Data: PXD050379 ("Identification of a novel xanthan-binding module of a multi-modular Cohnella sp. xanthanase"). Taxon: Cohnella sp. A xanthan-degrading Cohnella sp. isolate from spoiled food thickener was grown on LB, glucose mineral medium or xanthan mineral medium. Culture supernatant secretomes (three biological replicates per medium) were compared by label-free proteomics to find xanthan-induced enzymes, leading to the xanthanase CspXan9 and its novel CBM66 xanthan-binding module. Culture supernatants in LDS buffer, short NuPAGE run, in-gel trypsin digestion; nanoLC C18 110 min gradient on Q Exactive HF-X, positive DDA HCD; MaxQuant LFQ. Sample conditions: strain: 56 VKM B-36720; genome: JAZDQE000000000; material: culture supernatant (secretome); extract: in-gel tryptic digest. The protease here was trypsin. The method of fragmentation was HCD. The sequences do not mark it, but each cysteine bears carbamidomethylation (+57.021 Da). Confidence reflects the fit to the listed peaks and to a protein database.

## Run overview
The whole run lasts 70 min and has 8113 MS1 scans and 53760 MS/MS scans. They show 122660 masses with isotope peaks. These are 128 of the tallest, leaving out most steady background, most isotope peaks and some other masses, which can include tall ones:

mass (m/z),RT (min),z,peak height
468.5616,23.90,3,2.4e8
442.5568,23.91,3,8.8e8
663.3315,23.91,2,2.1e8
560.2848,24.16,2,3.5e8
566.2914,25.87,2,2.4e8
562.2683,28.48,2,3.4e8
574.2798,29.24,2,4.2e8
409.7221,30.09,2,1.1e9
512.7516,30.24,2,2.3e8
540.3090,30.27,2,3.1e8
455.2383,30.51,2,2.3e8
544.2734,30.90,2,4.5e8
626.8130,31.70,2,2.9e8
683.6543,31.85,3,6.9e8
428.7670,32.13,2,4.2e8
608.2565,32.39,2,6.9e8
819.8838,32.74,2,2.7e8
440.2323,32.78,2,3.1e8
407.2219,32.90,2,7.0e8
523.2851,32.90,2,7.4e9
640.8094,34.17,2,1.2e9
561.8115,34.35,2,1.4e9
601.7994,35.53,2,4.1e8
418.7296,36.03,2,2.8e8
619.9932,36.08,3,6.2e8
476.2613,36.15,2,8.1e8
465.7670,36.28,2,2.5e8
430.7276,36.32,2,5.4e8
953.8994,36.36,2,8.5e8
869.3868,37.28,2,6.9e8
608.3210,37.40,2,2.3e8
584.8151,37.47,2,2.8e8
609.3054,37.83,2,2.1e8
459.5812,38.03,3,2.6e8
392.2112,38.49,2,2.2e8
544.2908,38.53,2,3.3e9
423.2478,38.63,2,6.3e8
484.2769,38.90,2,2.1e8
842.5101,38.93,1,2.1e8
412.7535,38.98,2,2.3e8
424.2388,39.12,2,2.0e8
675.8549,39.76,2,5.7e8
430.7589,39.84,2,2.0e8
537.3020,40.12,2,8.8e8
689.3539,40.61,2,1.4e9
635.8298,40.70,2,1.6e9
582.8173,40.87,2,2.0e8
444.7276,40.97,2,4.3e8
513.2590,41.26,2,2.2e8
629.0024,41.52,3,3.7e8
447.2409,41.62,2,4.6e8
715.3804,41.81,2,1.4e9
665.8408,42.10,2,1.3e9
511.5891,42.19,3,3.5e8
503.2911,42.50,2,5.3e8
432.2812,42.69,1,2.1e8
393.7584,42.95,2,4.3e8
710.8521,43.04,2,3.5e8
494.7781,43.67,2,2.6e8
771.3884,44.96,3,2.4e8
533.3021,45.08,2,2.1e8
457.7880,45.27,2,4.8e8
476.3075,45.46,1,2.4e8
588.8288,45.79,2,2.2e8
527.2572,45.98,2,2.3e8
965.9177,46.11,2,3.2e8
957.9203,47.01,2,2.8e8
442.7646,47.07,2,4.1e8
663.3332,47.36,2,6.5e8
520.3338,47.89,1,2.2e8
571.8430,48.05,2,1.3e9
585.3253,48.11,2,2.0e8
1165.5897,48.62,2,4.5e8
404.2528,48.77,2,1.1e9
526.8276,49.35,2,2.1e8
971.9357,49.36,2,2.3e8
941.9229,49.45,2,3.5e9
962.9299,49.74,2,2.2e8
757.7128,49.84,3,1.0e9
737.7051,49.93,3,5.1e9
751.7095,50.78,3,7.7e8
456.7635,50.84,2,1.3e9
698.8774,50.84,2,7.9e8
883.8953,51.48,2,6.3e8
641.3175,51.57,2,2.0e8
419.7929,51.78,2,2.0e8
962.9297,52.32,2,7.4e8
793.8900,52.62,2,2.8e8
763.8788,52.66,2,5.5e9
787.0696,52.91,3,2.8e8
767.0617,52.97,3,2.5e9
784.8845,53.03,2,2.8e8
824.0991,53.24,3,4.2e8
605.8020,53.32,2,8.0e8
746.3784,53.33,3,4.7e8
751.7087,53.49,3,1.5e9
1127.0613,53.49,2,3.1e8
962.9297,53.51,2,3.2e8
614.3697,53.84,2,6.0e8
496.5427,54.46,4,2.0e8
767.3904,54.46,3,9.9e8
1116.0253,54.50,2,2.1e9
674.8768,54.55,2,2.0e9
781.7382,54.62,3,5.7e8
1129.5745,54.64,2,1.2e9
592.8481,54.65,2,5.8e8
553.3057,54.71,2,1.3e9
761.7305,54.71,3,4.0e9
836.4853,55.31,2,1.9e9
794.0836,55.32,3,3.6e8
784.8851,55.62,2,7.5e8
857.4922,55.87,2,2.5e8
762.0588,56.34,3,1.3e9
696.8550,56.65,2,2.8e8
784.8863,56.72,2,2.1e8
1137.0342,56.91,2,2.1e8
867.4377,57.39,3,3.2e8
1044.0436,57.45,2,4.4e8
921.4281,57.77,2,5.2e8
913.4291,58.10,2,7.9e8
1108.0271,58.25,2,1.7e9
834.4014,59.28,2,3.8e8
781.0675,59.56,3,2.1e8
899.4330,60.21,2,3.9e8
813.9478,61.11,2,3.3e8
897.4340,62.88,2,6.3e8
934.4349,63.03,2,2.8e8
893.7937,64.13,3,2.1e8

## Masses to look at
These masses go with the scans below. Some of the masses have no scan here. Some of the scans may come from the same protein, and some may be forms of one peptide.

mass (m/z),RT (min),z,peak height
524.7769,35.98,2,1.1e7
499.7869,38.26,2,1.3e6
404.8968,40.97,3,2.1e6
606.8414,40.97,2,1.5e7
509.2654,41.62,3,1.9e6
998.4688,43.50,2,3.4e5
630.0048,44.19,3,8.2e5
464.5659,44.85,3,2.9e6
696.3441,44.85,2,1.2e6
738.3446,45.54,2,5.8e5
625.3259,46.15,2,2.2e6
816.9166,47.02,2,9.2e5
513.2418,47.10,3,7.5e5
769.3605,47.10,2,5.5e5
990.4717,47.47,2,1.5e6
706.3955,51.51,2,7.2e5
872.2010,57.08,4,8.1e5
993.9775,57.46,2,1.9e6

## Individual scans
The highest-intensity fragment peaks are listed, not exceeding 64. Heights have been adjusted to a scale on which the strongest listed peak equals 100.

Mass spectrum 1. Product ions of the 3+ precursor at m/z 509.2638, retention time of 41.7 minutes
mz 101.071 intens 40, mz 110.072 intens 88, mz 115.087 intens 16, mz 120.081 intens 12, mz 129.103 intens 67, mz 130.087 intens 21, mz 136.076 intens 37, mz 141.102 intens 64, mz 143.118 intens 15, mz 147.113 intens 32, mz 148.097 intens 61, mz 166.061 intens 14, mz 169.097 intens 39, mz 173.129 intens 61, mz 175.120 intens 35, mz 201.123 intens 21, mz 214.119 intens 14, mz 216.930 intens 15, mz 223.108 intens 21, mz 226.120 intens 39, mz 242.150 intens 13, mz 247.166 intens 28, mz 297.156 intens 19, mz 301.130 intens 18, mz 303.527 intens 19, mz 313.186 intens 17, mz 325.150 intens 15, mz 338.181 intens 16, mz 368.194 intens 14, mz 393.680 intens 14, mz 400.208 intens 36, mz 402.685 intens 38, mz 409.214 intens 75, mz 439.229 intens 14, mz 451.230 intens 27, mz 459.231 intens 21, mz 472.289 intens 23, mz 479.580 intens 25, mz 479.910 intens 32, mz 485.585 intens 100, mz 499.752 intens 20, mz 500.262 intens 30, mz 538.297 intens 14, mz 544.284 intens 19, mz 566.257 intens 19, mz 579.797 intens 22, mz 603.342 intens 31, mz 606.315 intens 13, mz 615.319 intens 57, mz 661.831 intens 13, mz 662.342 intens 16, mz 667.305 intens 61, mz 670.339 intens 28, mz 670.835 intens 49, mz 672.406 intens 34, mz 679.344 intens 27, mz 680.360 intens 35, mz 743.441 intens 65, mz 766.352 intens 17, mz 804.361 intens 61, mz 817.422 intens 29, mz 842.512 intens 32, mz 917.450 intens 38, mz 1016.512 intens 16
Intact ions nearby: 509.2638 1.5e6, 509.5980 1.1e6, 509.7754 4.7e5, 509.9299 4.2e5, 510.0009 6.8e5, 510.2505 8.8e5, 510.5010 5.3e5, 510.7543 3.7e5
Interpreted peaks:
175.120	y1 +R
451.230	y3 +FE
226.120	y3²⁺
566.257	y4 +D
667.305	y5 +T
804.361	y6 +H
402.685	y6²⁺
917.450	y7 +I
459.231	y7²⁺
1016.512	y8 +V
544.284	y9²⁺ +A
579.797	y10²⁺ +A
615.319	y11²⁺ +A
679.344	y12²⁺ +Q
485.585	y13³⁺ +P
169.097	b2 +AP
297.156	b3 +Q
368.194	b4 +A
439.229	b5 +A
325.150	y5-H2O²⁺
393.680	y6-H2O²⁺
499.752	y8-H2O²⁺
606.315	y11-H2O²⁺
670.339	y12-H2O²⁺
670.835	y12-NH3²⁺
141.102	a2
214.119	AAA internal
242.150	AAV internal
313.186	AAAV internal
538.297	PQAAAV internal
101.071	imm Q
110.072	imm H
120.081	imm F
Interpretation: APQAAAVIHTDFER, 99%

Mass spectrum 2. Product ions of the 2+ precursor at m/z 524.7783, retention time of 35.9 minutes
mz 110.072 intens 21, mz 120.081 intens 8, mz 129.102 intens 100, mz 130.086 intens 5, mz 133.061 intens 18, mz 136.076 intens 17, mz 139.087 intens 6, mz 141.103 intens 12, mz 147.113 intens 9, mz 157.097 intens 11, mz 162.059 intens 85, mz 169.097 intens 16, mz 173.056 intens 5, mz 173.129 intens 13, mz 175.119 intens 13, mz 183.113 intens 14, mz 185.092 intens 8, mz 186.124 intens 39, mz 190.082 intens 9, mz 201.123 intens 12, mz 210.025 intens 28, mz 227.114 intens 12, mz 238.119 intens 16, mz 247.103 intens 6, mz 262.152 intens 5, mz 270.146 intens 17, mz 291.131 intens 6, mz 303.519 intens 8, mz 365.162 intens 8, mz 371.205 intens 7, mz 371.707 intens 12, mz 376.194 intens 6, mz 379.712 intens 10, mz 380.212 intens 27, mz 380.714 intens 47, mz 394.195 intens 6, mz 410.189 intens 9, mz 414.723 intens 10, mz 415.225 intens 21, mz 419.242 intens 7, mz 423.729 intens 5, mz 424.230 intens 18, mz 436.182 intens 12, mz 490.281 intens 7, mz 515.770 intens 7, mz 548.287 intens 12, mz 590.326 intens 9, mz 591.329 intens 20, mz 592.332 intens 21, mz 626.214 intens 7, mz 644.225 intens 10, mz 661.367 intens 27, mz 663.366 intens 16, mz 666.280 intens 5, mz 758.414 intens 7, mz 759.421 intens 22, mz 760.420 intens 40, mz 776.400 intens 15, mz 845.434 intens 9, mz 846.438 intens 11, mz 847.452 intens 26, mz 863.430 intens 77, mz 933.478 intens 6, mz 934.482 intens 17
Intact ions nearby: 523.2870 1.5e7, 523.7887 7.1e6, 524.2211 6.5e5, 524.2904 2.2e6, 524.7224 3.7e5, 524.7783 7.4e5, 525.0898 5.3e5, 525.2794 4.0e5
Interpreted peaks:
175.119	y1 +R
419.242	y3 +IM
548.287	y4 +E
661.367	y5 +L
776.400	y6 +D
863.430	y7 +S
186.124	b2 +GK
169.097	b2-NH3
515.770	prec-H2O²⁺
Interpretation: GKSDLEIMR, 99%

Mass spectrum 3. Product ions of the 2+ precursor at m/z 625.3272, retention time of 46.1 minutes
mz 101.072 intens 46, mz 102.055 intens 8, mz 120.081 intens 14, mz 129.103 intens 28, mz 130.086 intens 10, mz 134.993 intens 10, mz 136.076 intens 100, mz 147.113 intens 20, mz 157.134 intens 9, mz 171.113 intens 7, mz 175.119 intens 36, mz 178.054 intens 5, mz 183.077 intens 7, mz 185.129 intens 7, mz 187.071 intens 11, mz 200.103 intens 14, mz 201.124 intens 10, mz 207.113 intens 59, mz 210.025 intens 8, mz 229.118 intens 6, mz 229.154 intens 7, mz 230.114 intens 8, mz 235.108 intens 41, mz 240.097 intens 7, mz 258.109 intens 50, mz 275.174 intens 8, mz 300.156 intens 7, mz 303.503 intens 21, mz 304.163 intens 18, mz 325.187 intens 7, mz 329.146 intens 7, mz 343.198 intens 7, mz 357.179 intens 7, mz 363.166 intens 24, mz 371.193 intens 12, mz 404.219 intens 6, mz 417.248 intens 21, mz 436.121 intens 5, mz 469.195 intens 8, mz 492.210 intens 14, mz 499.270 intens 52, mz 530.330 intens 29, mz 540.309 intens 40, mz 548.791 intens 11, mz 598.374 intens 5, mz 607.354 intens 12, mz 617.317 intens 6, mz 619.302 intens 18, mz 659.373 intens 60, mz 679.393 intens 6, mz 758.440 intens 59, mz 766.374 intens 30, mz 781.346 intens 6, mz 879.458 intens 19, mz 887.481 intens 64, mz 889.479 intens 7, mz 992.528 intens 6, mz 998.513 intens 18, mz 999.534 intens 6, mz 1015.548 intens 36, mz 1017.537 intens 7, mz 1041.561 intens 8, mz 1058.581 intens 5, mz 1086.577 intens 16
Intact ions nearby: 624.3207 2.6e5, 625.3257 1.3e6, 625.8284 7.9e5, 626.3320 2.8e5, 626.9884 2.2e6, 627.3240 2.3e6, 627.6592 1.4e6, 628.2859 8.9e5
Interpreted peaks:
175.119	y1 +R
304.163	y2 +E
417.248	y3 +L
659.373	y5 +E[Methyl]V
758.440	y6 +V
887.481	y7 +E
1015.548	y8 +Q
1086.577	y9 +A
235.108	b2 +YA
363.166	b3 +Q
492.210	b4 +E
998.513	y8-NH3
499.270	y8-H2O²⁺
207.113	a2
200.103	AQ internal
201.124	EV-CO internal
229.118	EV internal
230.114	QE-CO internal
240.097	QE-H2O internal
258.109	QE internal
329.146	AQE internal
357.179	QEV internal
101.072	imm Q
102.055	imm E
136.076	imm Y
Interpretation: YAQEVE[Methyl]VLER, 40%

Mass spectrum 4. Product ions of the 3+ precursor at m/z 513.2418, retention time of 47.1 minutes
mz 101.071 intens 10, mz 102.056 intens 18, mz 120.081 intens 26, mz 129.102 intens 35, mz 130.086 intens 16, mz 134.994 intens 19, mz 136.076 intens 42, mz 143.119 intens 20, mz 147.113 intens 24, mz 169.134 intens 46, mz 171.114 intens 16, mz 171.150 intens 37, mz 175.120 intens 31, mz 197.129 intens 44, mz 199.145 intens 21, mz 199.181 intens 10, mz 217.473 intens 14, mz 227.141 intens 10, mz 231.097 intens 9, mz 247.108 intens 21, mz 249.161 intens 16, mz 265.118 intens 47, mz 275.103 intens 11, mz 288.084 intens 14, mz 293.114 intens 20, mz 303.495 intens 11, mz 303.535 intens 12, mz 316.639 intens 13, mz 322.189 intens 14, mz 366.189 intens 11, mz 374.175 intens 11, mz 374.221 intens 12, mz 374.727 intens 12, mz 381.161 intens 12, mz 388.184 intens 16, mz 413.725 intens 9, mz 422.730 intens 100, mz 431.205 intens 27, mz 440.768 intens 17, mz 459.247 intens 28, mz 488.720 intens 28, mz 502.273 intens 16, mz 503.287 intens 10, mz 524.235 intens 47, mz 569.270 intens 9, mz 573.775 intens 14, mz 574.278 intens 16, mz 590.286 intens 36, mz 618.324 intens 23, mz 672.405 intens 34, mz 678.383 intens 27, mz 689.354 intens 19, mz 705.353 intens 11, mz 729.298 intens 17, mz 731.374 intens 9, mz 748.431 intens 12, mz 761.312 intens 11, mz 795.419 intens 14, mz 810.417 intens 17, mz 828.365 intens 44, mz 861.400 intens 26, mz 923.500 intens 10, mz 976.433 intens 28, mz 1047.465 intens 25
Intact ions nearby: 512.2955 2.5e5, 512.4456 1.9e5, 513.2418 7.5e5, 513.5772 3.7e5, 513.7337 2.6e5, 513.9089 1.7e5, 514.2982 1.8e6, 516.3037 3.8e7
Interpreted peaks:
175.120	y1 +R
322.189	y2 +F
459.247	y3 +H
590.286	y4 +M
689.354	y5 +V
861.400	y7 +GD
431.205	y7²⁺
976.433	y8 +D
488.720	y8²⁺
1047.465	y9 +A
524.235	y9²⁺
573.775	y10²⁺ +V
293.114	b2 +EY
275.103	b2-H2O
374.175	b3-H2O
102.056	a1
265.118	a2
288.084	DGD internal
120.081	imm F
136.076	imm Y
574.278	y10²⁺ 13C
Interpretation: EYVVADGDVMHFR, 99%

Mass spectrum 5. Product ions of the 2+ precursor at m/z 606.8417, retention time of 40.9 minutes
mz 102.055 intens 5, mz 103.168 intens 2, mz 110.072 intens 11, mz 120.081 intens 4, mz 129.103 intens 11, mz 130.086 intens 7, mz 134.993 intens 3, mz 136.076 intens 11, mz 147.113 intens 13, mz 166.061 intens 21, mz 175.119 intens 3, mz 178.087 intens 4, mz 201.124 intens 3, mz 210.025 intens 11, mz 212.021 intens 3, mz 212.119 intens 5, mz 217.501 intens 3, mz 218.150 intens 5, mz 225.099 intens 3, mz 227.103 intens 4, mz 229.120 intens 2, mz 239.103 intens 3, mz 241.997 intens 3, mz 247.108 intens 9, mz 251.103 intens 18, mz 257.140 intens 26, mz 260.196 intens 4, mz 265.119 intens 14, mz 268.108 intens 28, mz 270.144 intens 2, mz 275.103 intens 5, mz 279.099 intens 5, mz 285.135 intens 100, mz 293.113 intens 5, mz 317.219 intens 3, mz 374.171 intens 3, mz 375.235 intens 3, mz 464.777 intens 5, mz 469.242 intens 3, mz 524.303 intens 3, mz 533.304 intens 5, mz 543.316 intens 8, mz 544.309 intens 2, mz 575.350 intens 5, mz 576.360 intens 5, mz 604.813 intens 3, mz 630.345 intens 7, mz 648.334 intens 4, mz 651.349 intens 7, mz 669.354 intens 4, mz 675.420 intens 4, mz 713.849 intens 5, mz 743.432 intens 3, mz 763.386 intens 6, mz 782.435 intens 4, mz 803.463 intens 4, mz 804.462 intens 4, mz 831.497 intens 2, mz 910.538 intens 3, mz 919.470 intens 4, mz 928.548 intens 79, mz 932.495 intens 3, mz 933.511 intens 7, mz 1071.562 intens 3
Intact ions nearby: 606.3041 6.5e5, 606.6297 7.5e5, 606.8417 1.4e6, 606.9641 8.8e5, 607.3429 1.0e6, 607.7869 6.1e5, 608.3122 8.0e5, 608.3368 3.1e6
Interpreted peaks:
147.113	y1 +K
260.196	y2 +I
831.497	y8
928.548	y9 +P
464.777	y9²⁺
533.304	y10²⁺ +H
285.135	b2 +FH
129.103	y1-H2O
130.086	y1-NH3
910.538	y9-H2O
524.303	y10-H2O²⁺
257.140	a2
201.124	SI internal
469.242	PSVNA internal
110.072	imm H
120.081	imm F
Interpretation: FHPSVNASIIK, 99%

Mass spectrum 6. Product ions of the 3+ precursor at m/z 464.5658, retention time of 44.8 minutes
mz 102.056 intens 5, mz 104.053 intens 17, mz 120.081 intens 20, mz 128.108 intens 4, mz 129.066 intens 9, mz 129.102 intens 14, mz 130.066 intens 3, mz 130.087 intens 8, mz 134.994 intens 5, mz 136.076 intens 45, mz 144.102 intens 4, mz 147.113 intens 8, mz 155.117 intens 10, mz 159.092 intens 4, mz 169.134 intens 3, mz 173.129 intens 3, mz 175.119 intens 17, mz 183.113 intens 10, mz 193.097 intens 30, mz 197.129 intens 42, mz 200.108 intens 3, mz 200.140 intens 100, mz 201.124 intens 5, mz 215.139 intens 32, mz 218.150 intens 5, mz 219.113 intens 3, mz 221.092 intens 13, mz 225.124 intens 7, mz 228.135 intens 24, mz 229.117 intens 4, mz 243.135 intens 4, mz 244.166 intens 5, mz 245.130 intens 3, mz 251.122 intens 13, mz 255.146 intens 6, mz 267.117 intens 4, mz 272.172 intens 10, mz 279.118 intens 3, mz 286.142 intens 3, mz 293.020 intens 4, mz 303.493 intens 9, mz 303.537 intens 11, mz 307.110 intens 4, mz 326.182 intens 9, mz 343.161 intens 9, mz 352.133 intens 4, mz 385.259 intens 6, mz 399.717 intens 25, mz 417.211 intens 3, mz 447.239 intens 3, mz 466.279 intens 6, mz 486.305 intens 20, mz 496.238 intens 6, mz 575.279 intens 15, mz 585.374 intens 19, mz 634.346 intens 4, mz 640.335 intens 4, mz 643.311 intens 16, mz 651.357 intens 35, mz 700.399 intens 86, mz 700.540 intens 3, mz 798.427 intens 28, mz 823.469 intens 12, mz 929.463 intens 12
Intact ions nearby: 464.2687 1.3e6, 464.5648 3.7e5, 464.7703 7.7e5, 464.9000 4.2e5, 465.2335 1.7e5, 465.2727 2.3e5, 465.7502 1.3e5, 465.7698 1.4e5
Interpreted peaks:
175.119	y1 +R
466.279	y3 +YK
651.357	y5 +GQ
326.182	y5²⁺
798.427	y6 +F
399.717	y6²⁺
929.463	y7 +M
575.279	y9²⁺ +GY
243.135	b2 +EI
225.124	b2-H2O
102.056	a1
215.139	a2
352.133	GYM internal
104.053	imm M
120.081	imm F
136.076	imm Y
Interpretation: EIGYMFGQYKR, 99%
Likely co-fragmented peptide: NIDVTIPR, charge 2, m/z 464.27; its peaks: b2 228.135, y2 272.172, b3 343.161, y3 385.259, y4 486.305, y5 585.374, y6 700.399

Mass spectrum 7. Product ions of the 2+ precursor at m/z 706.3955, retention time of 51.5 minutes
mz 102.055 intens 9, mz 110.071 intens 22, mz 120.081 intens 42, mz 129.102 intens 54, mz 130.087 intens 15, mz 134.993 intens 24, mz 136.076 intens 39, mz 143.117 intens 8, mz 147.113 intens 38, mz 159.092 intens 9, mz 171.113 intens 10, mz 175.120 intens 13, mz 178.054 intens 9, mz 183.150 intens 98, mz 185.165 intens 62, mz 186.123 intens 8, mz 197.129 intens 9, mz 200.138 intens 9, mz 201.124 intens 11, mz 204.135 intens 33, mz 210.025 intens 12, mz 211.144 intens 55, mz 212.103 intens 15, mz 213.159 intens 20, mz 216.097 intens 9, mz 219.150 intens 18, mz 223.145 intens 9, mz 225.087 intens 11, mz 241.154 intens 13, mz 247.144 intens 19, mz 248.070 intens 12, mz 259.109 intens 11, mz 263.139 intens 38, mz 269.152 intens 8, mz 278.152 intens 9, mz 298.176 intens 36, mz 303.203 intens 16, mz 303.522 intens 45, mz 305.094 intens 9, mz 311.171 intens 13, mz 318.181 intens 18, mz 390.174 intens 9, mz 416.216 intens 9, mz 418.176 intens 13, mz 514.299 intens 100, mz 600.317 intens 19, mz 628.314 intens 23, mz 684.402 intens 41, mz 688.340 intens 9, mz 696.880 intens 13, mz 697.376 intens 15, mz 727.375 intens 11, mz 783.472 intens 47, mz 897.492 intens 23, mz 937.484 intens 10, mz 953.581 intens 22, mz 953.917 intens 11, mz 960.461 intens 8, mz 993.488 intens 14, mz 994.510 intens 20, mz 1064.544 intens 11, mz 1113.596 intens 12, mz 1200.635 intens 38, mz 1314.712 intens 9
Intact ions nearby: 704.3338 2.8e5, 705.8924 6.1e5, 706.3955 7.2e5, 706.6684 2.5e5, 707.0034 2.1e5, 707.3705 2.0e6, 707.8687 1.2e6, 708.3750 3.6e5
Interpreted peaks:
147.113	y1 +K
204.135	y2 +G
303.203	y3 +V
514.299	y5 +PN
684.402	y7 +GL
783.472	y8 +V
953.581	y10 +GI
1113.596	y11 +C
1200.635	y12 +S
211.144	b2 +PL
298.176	b3 +S
628.314	b6 +CGI
727.375	b7 +V
897.492	b9 +GL
129.102	y1-H2O
130.087	y1-NH3
186.123	y2-H2O
183.150	a2
600.317	a6
696.880	prec-H2O²⁺
697.376	prec-NH3²⁺
143.117	GI-CO internal
171.113	GI internal
185.165	IV-CO internal
201.124	LS internal
212.103	PN internal
213.159	IV internal
248.070	SC internal
305.094	SCG internal
311.171	PNV internal
418.176	LSCG internal
Interpretation: PLSCGIVGLPNVGK isolated at M+1, 99%

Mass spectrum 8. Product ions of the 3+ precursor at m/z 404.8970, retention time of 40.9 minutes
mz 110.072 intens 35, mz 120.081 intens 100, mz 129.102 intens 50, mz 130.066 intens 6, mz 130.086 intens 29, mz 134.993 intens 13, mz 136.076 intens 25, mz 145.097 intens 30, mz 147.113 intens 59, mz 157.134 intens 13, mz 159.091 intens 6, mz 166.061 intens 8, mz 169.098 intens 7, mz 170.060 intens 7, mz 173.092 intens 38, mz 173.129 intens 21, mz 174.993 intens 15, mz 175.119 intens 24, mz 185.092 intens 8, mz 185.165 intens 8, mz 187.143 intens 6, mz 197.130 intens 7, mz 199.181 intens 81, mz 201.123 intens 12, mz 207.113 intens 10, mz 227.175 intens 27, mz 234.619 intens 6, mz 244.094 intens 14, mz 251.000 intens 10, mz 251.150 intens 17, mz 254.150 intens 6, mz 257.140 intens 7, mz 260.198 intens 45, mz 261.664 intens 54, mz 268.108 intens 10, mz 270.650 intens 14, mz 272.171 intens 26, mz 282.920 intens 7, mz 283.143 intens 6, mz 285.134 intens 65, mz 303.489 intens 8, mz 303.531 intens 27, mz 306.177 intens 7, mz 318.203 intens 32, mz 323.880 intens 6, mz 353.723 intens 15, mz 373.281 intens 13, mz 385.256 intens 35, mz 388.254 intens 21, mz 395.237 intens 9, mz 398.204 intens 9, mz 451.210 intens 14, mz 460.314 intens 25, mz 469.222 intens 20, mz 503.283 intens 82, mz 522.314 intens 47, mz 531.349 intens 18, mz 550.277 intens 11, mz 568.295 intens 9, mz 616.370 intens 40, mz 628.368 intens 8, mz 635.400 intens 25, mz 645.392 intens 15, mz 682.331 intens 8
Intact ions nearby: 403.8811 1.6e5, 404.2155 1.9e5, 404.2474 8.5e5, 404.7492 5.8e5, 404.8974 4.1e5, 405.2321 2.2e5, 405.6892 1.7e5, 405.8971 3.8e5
Same neutral mass as scan 5, at another charge and at about the same time. The peaks in common include scan 5's b2, y1 and y2.
Interpreted peaks:
147.113	y1 +K
260.198	y2 +I
373.281	y3 +I
187.143	y3²⁺
460.314	y4 +S
531.349	y5 +A
645.392	y6 +N
285.134	b2 +FH
469.222	b4 +PS
568.295	b5 +V
682.331	b6 +N
129.102	y1-H2O
130.086	y1-NH3
628.368	y6-NH3
451.210	b4-H2O
550.277	b5-H2O
257.140	a2
398.204	PSVN internal
110.072	imm H
120.081	imm F
Interpretation: FHPSVNASIIK, 99%

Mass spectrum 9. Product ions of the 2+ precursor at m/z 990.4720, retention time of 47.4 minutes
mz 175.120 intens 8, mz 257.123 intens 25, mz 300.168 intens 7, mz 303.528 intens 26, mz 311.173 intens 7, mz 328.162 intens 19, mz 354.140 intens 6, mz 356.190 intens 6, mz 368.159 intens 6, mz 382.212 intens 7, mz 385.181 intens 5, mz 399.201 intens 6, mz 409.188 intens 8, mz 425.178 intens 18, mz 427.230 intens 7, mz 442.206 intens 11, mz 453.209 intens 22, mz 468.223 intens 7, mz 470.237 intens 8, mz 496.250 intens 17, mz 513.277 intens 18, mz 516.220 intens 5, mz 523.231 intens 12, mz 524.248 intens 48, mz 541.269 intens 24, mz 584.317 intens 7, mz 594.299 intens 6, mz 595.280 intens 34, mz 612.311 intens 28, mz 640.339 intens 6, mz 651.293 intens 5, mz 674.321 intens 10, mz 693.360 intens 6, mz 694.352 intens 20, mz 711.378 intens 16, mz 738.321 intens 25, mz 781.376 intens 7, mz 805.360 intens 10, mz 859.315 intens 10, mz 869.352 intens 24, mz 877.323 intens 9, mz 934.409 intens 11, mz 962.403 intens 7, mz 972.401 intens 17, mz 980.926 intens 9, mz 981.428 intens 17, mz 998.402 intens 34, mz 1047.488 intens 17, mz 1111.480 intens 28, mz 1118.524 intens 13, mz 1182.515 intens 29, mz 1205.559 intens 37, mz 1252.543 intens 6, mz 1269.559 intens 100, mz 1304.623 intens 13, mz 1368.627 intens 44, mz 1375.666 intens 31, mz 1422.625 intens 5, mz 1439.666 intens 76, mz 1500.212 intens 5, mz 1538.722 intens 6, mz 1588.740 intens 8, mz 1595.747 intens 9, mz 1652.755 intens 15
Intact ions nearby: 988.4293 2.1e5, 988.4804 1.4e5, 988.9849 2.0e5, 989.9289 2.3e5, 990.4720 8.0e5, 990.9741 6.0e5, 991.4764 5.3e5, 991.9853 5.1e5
Interpreted peaks:
175.120	y1 +R
1182.515	y10
1269.559	y11 +S
1368.627	y12 +V
1439.666	y13 +A
1538.722	y14 +V
1595.747	y15 +G
1652.755	y16 +G
257.123	b3 +AAN
328.162	b4 +A
385.181	b5 +G
442.206	b6 +G
541.269	b7 +V
612.311	b8 +A
711.378	b9 +V
1252.543	y11-NH3
1422.625	y13-NH3
368.159	b5-NH3
425.178	b6-NH3
524.248	b7-NH3
594.299	b8-H2O
595.280	b8-NH3
693.360	b9-H2O
694.352	b9-NH3
781.376	b10-NH3
300.168	a4
513.277	a7
584.317	a8
Interpretation: AANAGGVAVSSLEMSQNSMR, 90%

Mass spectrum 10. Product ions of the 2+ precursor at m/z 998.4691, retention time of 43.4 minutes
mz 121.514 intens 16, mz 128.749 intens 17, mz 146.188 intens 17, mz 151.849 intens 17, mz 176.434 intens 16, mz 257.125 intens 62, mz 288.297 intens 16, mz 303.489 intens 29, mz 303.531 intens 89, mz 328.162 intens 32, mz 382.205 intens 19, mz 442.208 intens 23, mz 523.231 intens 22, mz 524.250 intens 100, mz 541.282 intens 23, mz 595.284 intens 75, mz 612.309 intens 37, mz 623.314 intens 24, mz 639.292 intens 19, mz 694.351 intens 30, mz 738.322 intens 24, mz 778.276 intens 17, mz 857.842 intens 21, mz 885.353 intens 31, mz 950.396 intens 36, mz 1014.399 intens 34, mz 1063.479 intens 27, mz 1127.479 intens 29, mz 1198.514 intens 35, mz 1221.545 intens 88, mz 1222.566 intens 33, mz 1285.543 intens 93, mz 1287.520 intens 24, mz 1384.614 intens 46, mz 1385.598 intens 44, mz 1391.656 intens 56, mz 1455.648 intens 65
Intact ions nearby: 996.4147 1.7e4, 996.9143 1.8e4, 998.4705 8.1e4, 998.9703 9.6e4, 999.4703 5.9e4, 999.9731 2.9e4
Relative to scan 9, this peptide measures about 15.99 Da heavier. The peaks in common include that scan's b3, b4, b6, b7 and b8. Shifted by that mass: scan 9's y10 to 1198.514, y11 to 1285.543, y12 to 1384.614, y13 to 1455.648.
Interpreted peaks:
523.231	y4
738.322	y6 +SQ
1198.514	y10
1285.543	y11 +S
1384.614	y12 +V
1455.648	y13 +A
257.125	b3 +AAN
328.162	b4 +A
442.208	b6 +GG
541.282	b7 +V
612.309	b8 +A
1391.656	y13-CH4SO
524.250	b7-NH3
595.284	b8-NH3
694.351	b9-NH3
Interpretation: AANAGGVAVSSLEMSQNSM[Oxidation]R, 90%

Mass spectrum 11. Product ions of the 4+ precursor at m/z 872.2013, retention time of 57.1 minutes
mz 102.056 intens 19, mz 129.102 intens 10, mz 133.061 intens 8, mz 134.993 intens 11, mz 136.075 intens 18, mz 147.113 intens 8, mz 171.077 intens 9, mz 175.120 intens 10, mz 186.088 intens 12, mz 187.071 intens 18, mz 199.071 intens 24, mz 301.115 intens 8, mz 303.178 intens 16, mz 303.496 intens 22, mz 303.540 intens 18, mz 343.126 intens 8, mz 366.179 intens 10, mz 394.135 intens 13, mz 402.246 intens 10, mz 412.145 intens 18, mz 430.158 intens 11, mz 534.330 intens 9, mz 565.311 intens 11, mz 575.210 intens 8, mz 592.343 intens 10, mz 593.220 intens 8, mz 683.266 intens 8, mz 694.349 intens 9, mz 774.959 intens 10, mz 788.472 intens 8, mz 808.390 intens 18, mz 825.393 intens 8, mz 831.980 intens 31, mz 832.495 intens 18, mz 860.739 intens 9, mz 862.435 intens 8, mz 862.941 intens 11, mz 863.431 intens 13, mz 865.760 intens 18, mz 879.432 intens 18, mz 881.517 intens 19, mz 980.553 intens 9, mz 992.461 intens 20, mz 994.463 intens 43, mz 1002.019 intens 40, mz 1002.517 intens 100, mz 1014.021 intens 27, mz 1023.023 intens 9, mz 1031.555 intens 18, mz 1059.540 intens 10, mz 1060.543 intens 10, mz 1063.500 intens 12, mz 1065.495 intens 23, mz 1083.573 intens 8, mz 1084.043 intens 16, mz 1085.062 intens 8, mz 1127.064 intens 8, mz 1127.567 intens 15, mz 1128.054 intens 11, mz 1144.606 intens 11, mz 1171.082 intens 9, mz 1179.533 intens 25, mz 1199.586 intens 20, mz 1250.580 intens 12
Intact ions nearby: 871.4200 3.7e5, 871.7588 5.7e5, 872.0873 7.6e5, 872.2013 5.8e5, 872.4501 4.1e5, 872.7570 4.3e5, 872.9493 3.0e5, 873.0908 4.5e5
Interpreted peaks:
175.120	y1 +R
303.178	y2 +Q
402.246	y3 +V
565.311	y4 +Y
694.349	y5 +E
808.390	y6 +N
879.432	y7 +A
994.463	y8 +D
1065.495	y9 +A
1179.533	y10 +N
1250.580	y11 +A
366.179	b3 +DLH
592.343	b5 +LL
774.959	b14²⁺
831.980	b15²⁺ +N
881.517	b16²⁺ +V
788.472	b7-H2O
980.553	b18-H2O²⁺
1144.606	b22-H2O²⁺
301.115	NAD internal
430.158	DANE internal
102.056	imm E
136.075	imm Y
Interpretation: DLHLLTIKPVLYAANVSEGEAANADANEYVQR isolated at M+1, 99%

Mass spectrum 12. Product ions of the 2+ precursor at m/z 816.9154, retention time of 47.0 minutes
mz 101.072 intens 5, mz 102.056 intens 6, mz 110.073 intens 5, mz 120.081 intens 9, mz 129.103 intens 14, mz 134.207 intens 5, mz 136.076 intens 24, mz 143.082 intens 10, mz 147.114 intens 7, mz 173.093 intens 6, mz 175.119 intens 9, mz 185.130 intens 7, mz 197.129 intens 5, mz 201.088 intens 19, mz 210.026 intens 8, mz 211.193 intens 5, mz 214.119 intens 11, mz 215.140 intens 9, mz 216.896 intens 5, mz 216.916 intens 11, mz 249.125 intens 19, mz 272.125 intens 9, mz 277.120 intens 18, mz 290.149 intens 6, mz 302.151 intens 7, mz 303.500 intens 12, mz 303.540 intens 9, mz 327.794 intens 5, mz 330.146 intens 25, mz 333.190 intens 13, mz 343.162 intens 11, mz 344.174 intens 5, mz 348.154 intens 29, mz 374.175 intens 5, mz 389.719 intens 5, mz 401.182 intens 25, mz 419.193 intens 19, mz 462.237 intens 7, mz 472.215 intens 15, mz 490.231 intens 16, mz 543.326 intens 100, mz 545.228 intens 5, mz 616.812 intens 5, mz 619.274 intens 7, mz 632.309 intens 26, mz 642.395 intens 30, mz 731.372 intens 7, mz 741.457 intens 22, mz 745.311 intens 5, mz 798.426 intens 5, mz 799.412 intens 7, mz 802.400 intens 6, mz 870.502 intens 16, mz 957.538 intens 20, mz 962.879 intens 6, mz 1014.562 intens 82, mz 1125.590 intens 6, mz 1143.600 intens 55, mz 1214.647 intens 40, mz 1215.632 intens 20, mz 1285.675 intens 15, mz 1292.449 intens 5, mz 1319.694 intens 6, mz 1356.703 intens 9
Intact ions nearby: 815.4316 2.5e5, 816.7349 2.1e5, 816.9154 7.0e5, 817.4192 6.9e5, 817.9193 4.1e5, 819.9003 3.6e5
Interpreted peaks:
175.119	y1 +R
333.190	y3 +SA
543.326	y5 +PI
642.395	y6 +V
741.457	y7 +V
870.502	y8 +E
957.538	y9 +S
1014.562	y10 +G
1143.600	y11 +E
1214.647	y12 +A
1285.675	y13 +A
1356.703	y14 +A
277.120	b2 +EF
348.154	b3 +A
419.193	b4 +A
490.231	b5 +A
619.274	b6 +E
1125.590	y11-H2O
330.146	b3-H2O
401.182	b4-H2O
472.215	b5-H2O
745.311	b8-H2O
102.056	a1
249.125	a2
462.237	a5
143.082	AA internal
173.093	AE-CO internal
197.129	VP internal
201.088	AE internal
214.119	AAA internal
272.125	AAE internal
290.149	FAA internal
343.162	AAAE internal
120.081	imm F
Interpretation: EFAAAEGSEVVPISAR, 99%

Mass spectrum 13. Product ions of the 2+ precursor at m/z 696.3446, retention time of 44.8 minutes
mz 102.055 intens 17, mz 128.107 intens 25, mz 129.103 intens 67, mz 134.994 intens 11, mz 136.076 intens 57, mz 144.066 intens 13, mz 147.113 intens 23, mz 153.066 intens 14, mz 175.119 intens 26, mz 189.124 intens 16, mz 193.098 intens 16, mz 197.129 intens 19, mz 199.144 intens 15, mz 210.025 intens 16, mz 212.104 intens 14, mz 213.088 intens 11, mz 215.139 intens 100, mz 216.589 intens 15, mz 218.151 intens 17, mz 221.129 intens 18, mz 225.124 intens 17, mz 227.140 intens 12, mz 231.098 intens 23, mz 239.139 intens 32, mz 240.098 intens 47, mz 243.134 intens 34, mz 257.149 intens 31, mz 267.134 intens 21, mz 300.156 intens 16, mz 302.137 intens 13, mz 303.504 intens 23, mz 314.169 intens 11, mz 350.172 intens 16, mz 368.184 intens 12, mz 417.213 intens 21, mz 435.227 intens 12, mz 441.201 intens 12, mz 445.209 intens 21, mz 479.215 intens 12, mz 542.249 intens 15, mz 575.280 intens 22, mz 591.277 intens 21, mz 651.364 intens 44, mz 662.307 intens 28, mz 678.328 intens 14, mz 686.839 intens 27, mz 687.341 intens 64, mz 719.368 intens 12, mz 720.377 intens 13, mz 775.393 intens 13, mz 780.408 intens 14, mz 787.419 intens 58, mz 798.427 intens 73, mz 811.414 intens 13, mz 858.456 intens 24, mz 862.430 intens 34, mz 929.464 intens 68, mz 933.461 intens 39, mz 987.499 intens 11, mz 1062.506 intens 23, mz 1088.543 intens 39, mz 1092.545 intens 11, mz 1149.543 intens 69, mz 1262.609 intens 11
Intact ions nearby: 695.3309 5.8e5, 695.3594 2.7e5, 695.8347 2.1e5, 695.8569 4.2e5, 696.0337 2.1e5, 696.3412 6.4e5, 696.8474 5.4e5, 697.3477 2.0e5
Same neutral mass as scan 6, at another charge and at about the same time. Shared peaks include scan 6's b2, y1, y5, y6, y7 and y9²⁺.
Interpreted peaks:
175.119	y1 +R
651.364	y5
798.427	y6 +F
929.464	y7 +M
1092.545	y8 +Y
1149.543	y9 +G
575.280	y9²⁺
243.134	b2 +EI
300.156	b3 +G
225.124	b2-H2O
445.209	b4-H2O
102.055	a1
215.139	a2
687.341	prec-H2O²⁺
136.076	imm Y
Interpretation: EIGYMFGQYKR, 99%

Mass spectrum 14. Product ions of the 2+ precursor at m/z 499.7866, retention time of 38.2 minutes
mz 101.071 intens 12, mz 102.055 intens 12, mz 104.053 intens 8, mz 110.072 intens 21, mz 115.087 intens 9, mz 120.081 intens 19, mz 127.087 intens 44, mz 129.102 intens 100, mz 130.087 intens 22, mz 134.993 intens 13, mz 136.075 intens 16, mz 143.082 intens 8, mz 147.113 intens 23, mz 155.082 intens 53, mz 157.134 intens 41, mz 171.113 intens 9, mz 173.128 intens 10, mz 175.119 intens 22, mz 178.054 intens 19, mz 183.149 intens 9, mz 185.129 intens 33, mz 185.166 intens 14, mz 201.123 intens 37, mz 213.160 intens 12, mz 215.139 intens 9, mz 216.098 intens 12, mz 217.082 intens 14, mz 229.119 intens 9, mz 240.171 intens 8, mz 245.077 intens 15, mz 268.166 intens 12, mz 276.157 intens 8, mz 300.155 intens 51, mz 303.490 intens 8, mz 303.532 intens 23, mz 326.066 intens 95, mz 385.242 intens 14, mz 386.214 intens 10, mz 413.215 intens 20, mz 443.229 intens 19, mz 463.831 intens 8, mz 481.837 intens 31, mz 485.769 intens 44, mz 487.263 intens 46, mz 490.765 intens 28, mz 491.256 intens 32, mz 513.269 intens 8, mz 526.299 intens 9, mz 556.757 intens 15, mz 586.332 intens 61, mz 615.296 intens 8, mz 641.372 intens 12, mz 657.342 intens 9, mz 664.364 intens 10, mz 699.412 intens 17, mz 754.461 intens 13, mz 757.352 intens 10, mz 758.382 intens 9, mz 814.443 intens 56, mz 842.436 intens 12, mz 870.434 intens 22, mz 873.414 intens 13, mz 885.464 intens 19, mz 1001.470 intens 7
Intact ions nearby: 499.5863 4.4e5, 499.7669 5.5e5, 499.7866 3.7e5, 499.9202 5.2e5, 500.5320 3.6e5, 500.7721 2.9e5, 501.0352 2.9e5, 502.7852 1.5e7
Interpreted peaks:
175.119	y1 +R
386.214	y3 +PN
487.263	y4 +T
586.332	y5 +V
699.412	y6 +I
814.443	y7 +D
185.129	b2 +LA
300.155	b3 +D
157.134	a2
Interpretation: LADIVTPNR, 99%

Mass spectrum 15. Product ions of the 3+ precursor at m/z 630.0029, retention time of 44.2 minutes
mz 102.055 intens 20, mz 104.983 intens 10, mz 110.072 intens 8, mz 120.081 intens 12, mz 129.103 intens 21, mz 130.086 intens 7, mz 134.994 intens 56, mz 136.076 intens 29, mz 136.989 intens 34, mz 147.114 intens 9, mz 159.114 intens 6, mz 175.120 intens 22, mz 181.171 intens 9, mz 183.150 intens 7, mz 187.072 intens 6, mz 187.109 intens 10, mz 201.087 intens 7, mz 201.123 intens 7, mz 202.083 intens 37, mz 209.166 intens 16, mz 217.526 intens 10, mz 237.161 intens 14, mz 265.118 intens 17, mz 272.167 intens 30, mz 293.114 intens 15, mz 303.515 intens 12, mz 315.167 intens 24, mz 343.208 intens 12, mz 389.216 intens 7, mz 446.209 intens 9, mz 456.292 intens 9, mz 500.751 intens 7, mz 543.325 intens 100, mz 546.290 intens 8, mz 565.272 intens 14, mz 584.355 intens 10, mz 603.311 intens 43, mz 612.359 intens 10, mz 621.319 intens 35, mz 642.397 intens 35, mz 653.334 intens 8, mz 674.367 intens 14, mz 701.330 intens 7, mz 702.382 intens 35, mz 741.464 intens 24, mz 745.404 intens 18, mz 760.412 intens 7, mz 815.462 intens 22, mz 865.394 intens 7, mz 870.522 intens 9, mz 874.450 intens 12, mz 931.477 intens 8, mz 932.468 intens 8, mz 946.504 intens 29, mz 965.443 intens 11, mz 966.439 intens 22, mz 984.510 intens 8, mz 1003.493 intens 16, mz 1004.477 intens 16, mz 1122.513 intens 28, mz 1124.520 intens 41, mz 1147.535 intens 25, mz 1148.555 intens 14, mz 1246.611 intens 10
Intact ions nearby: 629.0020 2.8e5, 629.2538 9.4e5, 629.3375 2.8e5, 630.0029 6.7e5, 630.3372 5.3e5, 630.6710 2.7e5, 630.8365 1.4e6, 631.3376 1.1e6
Compared with scan 12, the neutral mass is about 255.17 Da heavier. Shared peaks include scan 12's y1, y5, y6 and y7. Shifted by that mass: that scan's b4 to 674.367 (b6 here), b5 to 745.404 (b7 here), b6 to 874.450 (b8 here).
Interpreted peaks:
175.120	y1 +R
543.325	y5
272.167	y5²⁺
642.397	y6 +V
741.464	y7 +V
674.367	b6
745.404	b7 +A
874.450	b8 +E
931.477	b9 +G
1147.535	b11 +SE
1246.611	b12 +V
500.751	b10-H2O²⁺
565.272	b11-H2O²⁺
102.055	imm E
120.081	imm F
Interpretation: VREFAAAEGSEVVPISAR, 90%

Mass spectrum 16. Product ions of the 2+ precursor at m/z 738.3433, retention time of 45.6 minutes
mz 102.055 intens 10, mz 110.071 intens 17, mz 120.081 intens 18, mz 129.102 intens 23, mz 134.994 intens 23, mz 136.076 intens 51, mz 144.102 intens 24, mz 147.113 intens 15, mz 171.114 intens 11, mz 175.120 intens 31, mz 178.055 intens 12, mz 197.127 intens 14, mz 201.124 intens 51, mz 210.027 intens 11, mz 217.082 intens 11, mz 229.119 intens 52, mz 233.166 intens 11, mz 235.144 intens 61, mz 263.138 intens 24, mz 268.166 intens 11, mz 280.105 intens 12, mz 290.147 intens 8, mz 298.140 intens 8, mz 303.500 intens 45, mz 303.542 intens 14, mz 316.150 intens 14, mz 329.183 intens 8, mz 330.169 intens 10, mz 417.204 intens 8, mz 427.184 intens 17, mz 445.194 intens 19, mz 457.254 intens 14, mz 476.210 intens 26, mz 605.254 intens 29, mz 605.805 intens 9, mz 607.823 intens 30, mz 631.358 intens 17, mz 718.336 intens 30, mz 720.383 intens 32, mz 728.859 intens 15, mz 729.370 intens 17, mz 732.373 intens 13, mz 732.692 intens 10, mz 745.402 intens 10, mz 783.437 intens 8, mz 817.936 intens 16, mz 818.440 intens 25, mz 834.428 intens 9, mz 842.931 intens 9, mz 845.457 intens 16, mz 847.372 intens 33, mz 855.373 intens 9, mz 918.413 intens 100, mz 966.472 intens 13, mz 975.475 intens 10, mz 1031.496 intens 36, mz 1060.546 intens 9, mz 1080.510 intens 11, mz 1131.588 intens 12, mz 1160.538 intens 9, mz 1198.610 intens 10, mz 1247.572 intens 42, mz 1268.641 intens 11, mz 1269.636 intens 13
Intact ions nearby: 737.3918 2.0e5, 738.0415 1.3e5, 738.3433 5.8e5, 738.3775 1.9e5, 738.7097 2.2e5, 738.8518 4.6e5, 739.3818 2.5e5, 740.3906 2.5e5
Interpreted peaks:
175.120	y1 +R
290.147	y2 +D
476.210	y4 +GE
605.254	y5 +E
718.336	y6 +L
847.372	y7 +E
918.413	y8 +A
1031.496	y9 +I
1160.538	y10 +E
1247.572	y11 +S
229.119	b2 +VE
316.150	b3 +S
445.194	b4 +E
298.140	b3-H2O
427.184	b4-H2O
201.124	a2
102.055	imm E
Interpretation: VESEIAELEGEDR, 90%

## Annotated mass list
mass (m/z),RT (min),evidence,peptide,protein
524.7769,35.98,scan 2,GKSDLEIMR,a variant or close relative of Glutamate dehydrogenase (A0A3D9IMD8)
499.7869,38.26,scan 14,LADIVTPNR,ychF
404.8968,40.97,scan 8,FHPSVNASIIK,Glutamate dehydrogenase (A0A3D9IMD8)
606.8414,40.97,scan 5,FHPSVNASIIK,Glutamate dehydrogenase (A0A3D9IMD8)
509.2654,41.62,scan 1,APQAAAVIHTDFER,ychF
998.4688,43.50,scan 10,AANAGGVAVSSLEMSQNSM[Oxidation]R,Glutamate dehydrogenase (A0A3D9IMD8)
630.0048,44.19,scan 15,VREFAAAEGSEVVPISAR,ychF
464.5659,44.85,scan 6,EIGYMFGQYKR,Glutamate dehydrogenase (A0A3D9IMD8)
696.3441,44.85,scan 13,EIGYMFGQYKR,Glutamate dehydrogenase (A0A3D9IMD8)
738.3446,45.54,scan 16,VESEIAELEGEDR,ychF
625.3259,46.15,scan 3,YAQEVE[Methyl]VLER (only a guess),"ychF, if the peptide is right"
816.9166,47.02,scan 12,EFAAAEGSEVVPISAR,ychF
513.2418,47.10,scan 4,EYVVADGDVMHFR,ychF
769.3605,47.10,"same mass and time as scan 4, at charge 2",EYVVADGDVMHFR,ychF
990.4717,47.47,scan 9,AANAGGVAVSSLEMSQNSMR,Glutamate dehydrogenase (A0A3D9IMD8)
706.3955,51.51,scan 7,PLSCGIVGLPNVGK isolated at M+1,ychF
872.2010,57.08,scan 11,DLHLLTIKPVLYAANVSEGEAANADANEYVQR isolated at M+1,ychF
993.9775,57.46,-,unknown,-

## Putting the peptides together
- Scans 1, 4, 7, 11, 12, 14, 15 and 16: 8 peptides of Ribosome-binding ATPase YchF (ychF, A0ABT6TU18, Cohnella hashimotonis). These scans cover residues 2-15, 54-62, 193-255, 304-317 and 351-363 of its 366 residues. Scan 3 may belong here too.
- Scans 2, 5, 6, 8, 9, 10 and 13: 4 peptides of Glutamate dehydrogenase (DFP98_12724, A0A3D9IMD8, Cohnella phaseoli) or of its close relatives.